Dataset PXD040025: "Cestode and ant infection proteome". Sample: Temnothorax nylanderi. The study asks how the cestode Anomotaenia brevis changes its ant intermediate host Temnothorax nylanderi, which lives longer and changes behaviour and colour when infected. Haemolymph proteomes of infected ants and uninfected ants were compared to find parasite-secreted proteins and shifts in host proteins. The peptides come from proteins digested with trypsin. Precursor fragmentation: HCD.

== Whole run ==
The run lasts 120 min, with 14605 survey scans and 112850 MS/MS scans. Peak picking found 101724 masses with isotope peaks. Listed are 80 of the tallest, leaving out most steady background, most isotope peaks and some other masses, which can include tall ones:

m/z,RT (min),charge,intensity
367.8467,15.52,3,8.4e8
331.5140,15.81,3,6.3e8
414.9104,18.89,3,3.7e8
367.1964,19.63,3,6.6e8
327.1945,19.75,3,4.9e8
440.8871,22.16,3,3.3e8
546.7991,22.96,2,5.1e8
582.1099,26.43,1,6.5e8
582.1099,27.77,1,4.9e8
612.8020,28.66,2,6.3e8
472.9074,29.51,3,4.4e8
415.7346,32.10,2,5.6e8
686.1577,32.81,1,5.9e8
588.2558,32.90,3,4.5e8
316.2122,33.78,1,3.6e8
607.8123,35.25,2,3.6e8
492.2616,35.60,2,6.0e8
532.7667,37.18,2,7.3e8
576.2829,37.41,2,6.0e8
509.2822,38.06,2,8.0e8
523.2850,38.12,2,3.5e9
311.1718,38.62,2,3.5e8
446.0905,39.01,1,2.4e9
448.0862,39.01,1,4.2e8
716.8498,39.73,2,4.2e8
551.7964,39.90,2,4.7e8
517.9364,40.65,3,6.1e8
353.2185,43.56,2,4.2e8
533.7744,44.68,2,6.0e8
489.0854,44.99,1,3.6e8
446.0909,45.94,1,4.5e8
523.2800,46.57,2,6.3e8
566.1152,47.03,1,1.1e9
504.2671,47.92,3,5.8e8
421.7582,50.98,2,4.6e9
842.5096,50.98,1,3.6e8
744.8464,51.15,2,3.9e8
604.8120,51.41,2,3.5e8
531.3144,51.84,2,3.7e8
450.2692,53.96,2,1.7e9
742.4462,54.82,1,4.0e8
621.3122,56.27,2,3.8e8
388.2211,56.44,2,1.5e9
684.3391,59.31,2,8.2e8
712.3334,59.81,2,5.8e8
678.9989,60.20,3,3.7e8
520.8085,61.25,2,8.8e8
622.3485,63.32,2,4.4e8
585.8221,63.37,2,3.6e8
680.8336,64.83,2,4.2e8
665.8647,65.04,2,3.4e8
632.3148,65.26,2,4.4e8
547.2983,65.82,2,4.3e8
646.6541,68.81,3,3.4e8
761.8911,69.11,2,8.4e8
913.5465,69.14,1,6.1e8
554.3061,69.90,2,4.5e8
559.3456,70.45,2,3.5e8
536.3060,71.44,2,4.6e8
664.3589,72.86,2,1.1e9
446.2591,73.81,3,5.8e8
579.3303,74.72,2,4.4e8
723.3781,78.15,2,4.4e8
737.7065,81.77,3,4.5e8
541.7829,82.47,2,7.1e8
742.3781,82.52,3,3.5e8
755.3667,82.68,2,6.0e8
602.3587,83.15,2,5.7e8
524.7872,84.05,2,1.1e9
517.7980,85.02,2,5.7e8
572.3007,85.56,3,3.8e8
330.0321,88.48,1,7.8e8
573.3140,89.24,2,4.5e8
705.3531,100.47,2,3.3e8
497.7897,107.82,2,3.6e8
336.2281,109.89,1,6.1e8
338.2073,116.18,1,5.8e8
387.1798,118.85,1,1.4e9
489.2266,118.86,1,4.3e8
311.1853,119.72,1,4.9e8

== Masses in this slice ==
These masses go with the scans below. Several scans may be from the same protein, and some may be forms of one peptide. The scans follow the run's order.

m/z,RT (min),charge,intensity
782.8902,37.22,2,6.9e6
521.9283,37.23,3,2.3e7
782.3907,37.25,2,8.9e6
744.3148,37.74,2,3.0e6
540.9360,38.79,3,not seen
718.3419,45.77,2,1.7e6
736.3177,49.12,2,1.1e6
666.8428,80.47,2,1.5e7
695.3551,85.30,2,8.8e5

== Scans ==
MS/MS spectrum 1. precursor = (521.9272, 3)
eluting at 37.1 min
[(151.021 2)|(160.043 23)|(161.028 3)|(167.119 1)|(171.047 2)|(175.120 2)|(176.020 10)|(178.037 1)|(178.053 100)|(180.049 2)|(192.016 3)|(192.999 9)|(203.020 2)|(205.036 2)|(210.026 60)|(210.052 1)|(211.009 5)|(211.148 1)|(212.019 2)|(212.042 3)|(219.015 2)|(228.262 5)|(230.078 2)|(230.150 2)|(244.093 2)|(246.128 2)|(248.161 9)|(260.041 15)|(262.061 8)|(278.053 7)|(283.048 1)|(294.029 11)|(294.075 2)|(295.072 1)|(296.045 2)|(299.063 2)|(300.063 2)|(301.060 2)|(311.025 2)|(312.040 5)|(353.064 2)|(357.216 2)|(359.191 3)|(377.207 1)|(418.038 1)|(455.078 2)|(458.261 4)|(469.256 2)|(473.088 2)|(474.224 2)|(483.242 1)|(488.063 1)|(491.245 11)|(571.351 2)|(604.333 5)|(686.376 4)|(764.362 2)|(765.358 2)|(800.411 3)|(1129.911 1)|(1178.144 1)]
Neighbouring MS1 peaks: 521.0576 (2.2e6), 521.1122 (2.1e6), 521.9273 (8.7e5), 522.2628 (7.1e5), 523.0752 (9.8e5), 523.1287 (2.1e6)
Call: KVETLDNC[+57.0215]INETK
ID confidence: highly likely, 90%
Source protein: Pheromone-binding protein Gp-9 (LOC112456884, A0A6J1Q1S9, Temnothorax curvispinosus)
Interpreted peaks: 230.15 y2-H2O+; 246.13 y4++; 248.16 y2+; 357.22 b3+; 359.19 y3-H2O+; 377.21 y3+; 458.26 b4+; 474.22 y4-NH3+; 491.25 y4+; 571.35 b5+; 604.33 y5+; 686.38 b6+; 764.36 y6+; 800.41 b7+

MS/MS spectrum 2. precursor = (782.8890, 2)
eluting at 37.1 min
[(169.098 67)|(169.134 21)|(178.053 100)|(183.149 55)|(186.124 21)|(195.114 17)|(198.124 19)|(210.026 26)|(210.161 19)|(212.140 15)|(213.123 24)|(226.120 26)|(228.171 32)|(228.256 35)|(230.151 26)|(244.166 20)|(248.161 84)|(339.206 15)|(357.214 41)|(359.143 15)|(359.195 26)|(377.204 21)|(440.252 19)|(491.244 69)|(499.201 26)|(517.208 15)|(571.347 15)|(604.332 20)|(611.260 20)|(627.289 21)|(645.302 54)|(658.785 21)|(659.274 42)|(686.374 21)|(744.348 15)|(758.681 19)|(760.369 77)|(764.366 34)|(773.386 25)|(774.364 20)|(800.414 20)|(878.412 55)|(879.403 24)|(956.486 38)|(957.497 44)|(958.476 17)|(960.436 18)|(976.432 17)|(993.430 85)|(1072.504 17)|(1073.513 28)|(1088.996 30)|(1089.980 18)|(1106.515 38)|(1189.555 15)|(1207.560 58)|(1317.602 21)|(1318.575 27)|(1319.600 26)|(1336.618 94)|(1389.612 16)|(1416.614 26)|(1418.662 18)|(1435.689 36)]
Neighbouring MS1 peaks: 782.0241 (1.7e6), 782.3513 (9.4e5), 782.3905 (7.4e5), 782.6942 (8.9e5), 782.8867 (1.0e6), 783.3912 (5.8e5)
Call: KVETLDNC[+57.0215]INETK selected as M+1
ID confidence: almost certain, 99%
Source protein: Pheromone-binding protein Gp-9 (LOC112456884, A0A6J1Q1S9, Temnothorax curvispinosus)
Interpreted peaks: 210.16 b2-H2O+; 228.17 b2+; 230.15 y2-H2O+; 248.16 y2+; 339.21 b3-H2O+; 357.21 b3+; 359.20 y3-H2O+; 377.20 y3+; 440.25 b4-H2O+; 491.24 y4+; 517.21 internal C[+57.0215]INE; 571.35 b5+; 604.33 y5+; 686.37 b6+; 764.37 y6+; 773.39 prec-H2O++; 800.41 b7+; 878.41 y7+; 960.44 b8+; 993.43 y8+; 1073.51 b9+; 1106.52 y9+; 1189.56 y10-H2O+; 1207.56 y10+; 1318.58 y11-H2O+; 1319.60 y11-NH3+; 1336.62 y11+; 1418.66 y12-NH3+; 1435.69 y12+

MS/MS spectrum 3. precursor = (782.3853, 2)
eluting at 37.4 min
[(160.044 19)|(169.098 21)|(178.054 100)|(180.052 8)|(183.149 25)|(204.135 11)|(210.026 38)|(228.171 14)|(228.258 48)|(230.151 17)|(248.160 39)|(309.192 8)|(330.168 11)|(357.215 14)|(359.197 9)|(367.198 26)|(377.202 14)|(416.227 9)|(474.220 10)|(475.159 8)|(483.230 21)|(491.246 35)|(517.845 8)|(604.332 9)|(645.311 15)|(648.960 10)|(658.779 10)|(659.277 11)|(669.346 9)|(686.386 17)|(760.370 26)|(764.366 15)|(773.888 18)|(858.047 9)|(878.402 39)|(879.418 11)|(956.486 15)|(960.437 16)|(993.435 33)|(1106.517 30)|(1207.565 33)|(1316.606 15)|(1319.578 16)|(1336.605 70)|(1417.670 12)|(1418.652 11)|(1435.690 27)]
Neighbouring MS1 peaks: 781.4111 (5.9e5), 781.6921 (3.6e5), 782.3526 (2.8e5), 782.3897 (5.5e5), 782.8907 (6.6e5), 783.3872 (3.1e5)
Same neutral mass as scan 1, in a different charge state and at about the same time. Shared peaks include scan 1's b3+, y2+, y3+, y4+, y5+ and y6+.
Call: KVETLDNC[+57.0215]INETK
ID confidence: highly likely, 90%
Source protein: Pheromone-binding protein Gp-9 (LOC112456884, A0A6J1Q1S9, Temnothorax curvispinosus)
Interpreted peaks: 228.17 b2+; 230.15 y2-H2O+; 248.16 y2+; 330.17 internal VET; 357.22 b3+; 359.20 y3-H2O+; 377.20 y3+; 474.22 y4-NH3+; 491.25 y4+; 604.33 y5+; 669.35 b6-NH3+; 764.37 y6+; 773.89 prec-NH3++; 878.40 y7+; 960.44 b8+; 993.44 y8+; 1106.52 y9+; 1207.57 y10+; 1316.61 b11+; 1319.58 y11-NH3+; 1336.61 y11+; 1417.67 b12+; 1418.65 y12-NH3+; 1435.69 y12+

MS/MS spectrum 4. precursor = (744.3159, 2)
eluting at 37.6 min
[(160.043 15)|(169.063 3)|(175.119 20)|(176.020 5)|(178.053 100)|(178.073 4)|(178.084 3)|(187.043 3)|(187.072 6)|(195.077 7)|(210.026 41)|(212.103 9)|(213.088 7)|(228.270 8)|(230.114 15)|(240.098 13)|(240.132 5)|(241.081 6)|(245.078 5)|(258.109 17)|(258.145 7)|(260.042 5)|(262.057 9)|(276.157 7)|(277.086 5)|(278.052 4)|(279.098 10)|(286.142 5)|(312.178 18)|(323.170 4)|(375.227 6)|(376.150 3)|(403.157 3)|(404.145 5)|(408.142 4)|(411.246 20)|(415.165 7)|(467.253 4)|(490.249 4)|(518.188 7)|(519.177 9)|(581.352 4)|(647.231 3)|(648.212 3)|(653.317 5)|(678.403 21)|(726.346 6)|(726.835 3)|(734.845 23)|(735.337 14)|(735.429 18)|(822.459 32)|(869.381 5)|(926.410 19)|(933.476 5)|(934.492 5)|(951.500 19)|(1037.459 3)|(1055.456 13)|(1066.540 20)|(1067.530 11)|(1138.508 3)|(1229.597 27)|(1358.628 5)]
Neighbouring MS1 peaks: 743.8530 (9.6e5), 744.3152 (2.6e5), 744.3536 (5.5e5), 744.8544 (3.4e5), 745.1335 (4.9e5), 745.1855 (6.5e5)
Call: EGVM[+15.9949]EGSEYDVEK
ID confidence: highly likely, 90%
Source protein: Pheromone-binding protein Gp-9 (LOC112456884, A0A6J1Q1S9, Temnothorax curvispinosus)
Interpreted peaks: 169.06 b2-H2O+; 187.07 b2+; 258.15 a3+; 276.16 y2+; 286.14 b3+; 375.23 y3+; 415.17 b4-H2O+; 490.25 y4+; 653.32 y5+; 869.38 y7+; 926.41 y8+; 1037.46 y9-H2O+; 1055.46 y9+
Looks chimeric with: QEYDESGPGIVHR/2 at m/z 743.85, with 175.12 y1+; 258.11 b2+; 312.18 y2+; 411.25 y3+; 581.35 y5+; 678.40 y6+; 735.43 y7+; 822.46 y8+; 951.50 y9+; 1229.60 y11+

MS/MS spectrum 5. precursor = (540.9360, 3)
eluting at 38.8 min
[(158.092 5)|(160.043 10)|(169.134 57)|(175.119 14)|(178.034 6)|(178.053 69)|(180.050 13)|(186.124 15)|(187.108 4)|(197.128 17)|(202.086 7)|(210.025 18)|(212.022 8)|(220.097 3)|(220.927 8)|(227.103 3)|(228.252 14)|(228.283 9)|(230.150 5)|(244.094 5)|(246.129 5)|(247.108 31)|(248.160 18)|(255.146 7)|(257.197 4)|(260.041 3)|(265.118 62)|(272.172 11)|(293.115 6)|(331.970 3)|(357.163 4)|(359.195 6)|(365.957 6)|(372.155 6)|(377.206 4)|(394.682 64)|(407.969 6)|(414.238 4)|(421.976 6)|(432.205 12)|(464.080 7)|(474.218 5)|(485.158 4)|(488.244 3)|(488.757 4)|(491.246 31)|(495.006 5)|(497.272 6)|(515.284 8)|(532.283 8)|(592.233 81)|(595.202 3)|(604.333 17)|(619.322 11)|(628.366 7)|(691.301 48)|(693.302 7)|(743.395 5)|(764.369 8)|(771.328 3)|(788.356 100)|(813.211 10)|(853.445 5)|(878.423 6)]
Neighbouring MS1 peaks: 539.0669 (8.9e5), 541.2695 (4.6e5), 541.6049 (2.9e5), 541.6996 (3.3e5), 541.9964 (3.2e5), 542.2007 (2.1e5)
Against scan 1, this peptide measures about 57.03 Da heavier. Shared peaks include that scan's y2+, y3+, y4+, y4++, y5+ and y6+. Shifted by that mass: that scan's b3+ to 414.24, b4+ to 515.28, b5+ to 628.37, b6+ to 743.40.
Call: [+57.0215]-KVETLDNC[+57.0215]INETK
ID confidence: more likely than not, 75%
Not ruled out: K[+57.0215]VETLDNC[+57.0215]INETK (less likely, 10%)
Same sequence; the site is what is uncertain.
Source protein: Pheromone-binding protein Gp-9 (LOC112456884, A0A6J1Q1S9, Temnothorax curvispinosus)
Interpreted peaks, assuming the first: 186.12 b1+; 230.15 y2-H2O+; 246.13 y4++; 248.16 y2+; 257.20 a2+; 359.20 y3-H2O+; 377.21 y3+; 414.24 b3+; 474.22 y4-NH3+; 491.25 y4+; 497.27 b4-H2O+; 515.28 b4+; 604.33 y5+; 628.37 b5+; 743.40 b6+; 764.37 y6+

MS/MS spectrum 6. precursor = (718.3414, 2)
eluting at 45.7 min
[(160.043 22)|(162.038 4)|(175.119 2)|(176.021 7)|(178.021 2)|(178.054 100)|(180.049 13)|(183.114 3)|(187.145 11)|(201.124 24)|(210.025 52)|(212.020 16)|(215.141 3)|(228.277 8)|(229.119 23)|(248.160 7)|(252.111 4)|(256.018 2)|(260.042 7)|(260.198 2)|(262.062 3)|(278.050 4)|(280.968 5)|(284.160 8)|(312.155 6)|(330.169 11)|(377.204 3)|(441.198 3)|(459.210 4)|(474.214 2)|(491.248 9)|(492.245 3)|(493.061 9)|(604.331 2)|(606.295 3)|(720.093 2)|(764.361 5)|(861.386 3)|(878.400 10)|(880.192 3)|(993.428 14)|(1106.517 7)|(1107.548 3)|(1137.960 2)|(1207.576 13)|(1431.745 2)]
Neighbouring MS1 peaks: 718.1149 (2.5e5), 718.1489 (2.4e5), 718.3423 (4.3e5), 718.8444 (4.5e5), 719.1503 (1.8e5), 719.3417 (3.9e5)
Against scan 3, the neutral mass is about 128.09 Da lighter. Recurring here: scan 3's y3+, y4+, y5+, y6+, y7+, y8+, y9+ and y10+.
Call: VETLDNC[+57.0215]INETK
ID confidence: almost certain, 99%
Source protein: Pheromone-binding protein Gp-9 (LOC112456884, A0A6J1Q1S9, Temnothorax curvispinosus)
Interpreted peaks: 201.12 a2+; 229.12 b2+; 248.16 y2+; 312.16 b3-H2O+; 330.17 b3+; 377.20 y3+; 459.21 internal ETLD; 474.21 y4-NH3+; 491.25 y4+; 604.33 y5+; 764.36 y6+; 861.39 y7-NH3+; 878.40 y7+; 993.43 y8+; 1106.52 y9+; 1207.58 y10+

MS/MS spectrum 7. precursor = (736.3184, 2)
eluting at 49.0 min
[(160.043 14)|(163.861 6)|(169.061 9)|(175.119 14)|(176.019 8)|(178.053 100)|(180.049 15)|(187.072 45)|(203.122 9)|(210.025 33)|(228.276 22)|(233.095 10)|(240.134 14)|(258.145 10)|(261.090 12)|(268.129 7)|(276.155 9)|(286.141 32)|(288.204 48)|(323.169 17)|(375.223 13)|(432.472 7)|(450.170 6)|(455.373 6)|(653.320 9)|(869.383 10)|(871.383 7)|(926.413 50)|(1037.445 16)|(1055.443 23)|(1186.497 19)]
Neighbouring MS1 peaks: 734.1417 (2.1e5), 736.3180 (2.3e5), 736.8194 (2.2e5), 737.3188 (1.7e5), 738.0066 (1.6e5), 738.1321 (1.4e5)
Against scan 4, the neutral mass is about 16.00 Da lighter. The peaks in common include that scan's b2+, b3+, y2+, y3+, y5+, y7+, y8+ and y9+.
Call: EGVMEGSEYDVEK
ID confidence: almost certain, 99%
Source protein: Pheromone-binding protein Gp-9 (LOC112456884, A0A6J1Q1S9, Temnothorax curvispinosus)
Interpreted peaks: 169.06 b2-H2O+; 187.07 b2+; 233.10 internal ME-CO; 258.15 a3+; 261.09 internal ME; 268.13 b3-H2O+; 276.16 y2+; 286.14 b3+; 375.22 y3+; 653.32 y5+; 869.38 y7+; 926.41 y8+; 1037.45 y9-H2O+; 1055.44 y9+; 1186.50 y10+

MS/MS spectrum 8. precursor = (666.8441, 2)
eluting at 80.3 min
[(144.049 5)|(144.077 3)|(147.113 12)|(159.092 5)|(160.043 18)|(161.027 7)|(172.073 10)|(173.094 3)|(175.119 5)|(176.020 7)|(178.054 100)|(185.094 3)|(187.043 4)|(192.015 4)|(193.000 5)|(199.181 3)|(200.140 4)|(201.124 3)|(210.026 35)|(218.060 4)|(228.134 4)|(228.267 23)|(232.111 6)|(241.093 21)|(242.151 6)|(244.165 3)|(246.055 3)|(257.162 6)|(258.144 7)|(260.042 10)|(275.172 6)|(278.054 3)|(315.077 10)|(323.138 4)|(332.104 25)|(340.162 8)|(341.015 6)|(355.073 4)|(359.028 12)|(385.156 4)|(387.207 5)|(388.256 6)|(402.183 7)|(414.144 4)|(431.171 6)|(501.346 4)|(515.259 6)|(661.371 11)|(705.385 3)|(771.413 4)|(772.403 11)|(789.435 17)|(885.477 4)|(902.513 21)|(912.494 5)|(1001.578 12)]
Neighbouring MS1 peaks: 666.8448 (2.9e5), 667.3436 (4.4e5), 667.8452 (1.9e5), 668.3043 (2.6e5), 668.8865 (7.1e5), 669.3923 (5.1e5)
Call: NGC[+57.0215]VIQC[+57.0215]LLQK
ID confidence: almost certain, 99%
Source protein: Pheromone-binding protein Gp-9 (LOC112456884, A0A6J1Q1S9, Temnothorax curvispinosus)
Interpreted peaks: 144.08 a2+; 147.11 y1+; 172.07 b2+; 257.16 y2-H2O+; 258.14 y2-NH3+; 275.17 y2+; 315.08 b3-NH3+; 332.10 b3+; 387.21 internal C[+57.0215]LL; 388.26 y3+; 402.18 internal IQC[+57.0215]; 414.14 b4-NH3+; 431.17 b4+; 501.35 y4+; 661.37 y5+; 772.40 y6-NH3+; 789.44 y6+; 885.48 y7-NH3+; 902.51 y7+; 1001.58 y8+

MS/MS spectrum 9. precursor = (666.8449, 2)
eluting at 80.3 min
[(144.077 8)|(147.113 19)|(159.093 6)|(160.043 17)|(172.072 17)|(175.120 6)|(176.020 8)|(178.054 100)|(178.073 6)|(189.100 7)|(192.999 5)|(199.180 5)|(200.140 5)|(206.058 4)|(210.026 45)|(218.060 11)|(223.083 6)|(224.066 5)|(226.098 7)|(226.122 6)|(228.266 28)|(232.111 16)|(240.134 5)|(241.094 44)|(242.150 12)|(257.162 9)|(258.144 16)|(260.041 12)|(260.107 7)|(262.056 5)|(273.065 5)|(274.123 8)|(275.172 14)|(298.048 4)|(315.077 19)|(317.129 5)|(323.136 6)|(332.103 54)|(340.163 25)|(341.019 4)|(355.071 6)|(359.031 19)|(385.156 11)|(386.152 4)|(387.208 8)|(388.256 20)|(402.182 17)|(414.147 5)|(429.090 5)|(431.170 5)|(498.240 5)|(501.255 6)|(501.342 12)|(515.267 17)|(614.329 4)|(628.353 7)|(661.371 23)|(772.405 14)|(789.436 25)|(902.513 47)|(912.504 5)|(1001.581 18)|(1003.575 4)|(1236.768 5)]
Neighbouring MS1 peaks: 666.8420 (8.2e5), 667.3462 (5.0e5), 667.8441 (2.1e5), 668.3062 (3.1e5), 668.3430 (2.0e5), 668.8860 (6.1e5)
The same precursor as scan 8 and at about the same time. Recurring here: that scan's y1+, y2+, y3+, y4+, y5+, y6+, y7+ and y8+.
Call: NGC[+57.0215]VIQC[+57.0215]LLQK
ID confidence: almost certain, 99%
Source protein: Pheromone-binding protein Gp-9 (LOC112456884, A0A6J1Q1S9, Temnothorax curvispinosus)
Interpreted peaks: 144.08 a2+; 147.11 y1+; 172.07 b2+; 257.16 y2-H2O+; 258.14 y2-NH3+; 275.17 y2+; 315.08 b3-NH3+; 317.13 internal GC[+57.0215]V; 332.10 b3+; 387.21 internal C[+57.0215]LL; 388.26 y3+; 402.18 internal IQC[+57.0215]; 414.15 b4-NH3+; 431.17 b4+; 501.34 y4+; 515.27 internal IQC[+57.0215]L; 661.37 y5+; 772.41 y6-NH3+; 789.44 y6+; 902.51 y7+; 1001.58 y8+

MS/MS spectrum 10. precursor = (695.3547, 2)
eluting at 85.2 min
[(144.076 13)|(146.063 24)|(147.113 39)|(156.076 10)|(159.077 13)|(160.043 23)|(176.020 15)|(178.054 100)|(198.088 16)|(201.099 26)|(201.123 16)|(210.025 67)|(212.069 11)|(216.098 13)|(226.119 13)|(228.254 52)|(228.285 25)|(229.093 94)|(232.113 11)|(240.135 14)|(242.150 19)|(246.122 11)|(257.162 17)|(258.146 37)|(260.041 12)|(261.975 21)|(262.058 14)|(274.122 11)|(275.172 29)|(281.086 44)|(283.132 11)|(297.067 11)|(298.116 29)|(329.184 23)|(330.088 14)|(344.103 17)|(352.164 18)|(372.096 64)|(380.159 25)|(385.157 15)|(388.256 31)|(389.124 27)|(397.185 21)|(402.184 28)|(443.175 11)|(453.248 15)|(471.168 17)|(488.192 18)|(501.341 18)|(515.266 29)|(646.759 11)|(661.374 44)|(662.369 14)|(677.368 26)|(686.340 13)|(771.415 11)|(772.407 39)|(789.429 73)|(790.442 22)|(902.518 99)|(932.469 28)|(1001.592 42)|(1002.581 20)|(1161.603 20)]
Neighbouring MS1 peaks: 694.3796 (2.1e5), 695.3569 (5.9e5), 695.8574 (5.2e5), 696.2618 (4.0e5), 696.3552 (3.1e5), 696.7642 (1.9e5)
Call: [+57.0215]-NGC[+57.0215]VIQC[+57.0215]LLQK
ID confidence: about even, 40%
Source protein: Pheromone-binding protein Gp-9 (LOC112456884, A0A6J1Q1S9, Temnothorax curvispinosus), if the peptide is right
Interpreted peaks: 144.08 a1+; 147.11 y1+; 201.10 a2+; 212.07 b2-NH3+; 229.09 b2+; 242.15 internal IQ; 257.16 y2-H2O+; 258.15 y2-NH3+; 274.12 internal C[+57.0215]L; 275.17 y2+; 372.10 b3-NH3+; 388.26 y3+; 389.12 b3+; 402.18 internal IQC[+57.0215]; 471.17 b4-NH3+; 488.19 b4+; 501.34 y4+; 515.27 internal IQC[+57.0215]L; 661.37 y5+; 686.34 prec-H2O++; 772.41 y6-NH3+; 789.43 y6+; 902.52 y7+; 1001.59 y8+; 1161.60 y9+

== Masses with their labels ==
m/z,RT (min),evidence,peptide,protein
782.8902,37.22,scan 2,KVETLDNC[+57.0215]INETK selected as M+1,Pheromone-binding protein Gp-9 (A0A6J1Q1S9)
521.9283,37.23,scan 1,KVETLDNC[+57.0215]INETK,Pheromone-binding protein Gp-9 (A0A6J1Q1S9)
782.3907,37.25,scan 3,KVETLDNC[+57.0215]INETK,Pheromone-binding protein Gp-9 (A0A6J1Q1S9)
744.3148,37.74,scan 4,EGVM[+15.9949]EGSEYDVEK,Pheromone-binding protein Gp-9 (A0A6J1Q1S9)
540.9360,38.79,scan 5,[+57.0215]-KVETLDNC[+57.0215]INETK (site uncertain),Pheromone-binding protein Gp-9 (A0A6J1Q1S9)
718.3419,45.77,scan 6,VETLDNC[+57.0215]INETK,Pheromone-binding protein Gp-9 (A0A6J1Q1S9)
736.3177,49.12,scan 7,EGVMEGSEYDVEK,Pheromone-binding protein Gp-9 (A0A6J1Q1S9)
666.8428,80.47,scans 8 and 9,NGC[+57.0215]VIQC[+57.0215]LLQK,Pheromone-binding protein Gp-9 (A0A6J1Q1S9)
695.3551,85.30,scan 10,[+57.0215]-NGC[+57.0215]VIQC[+57.0215]LLQK (only a guess),"Pheromone-binding protein Gp-9 (A0A6J1Q1S9), if the peptide is right"

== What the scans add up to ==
- Scans 1, 2, 3, 4, 5, 6, 7, 8 and 9: 4 peptides of Pheromone-binding protein Gp-9 (LOC112456884, A0A6J1Q1S9, Temnothorax curvispinosus). These scans cover residues 65-88 and 105-117 of its 151 residues. Scan 10 may belong here too.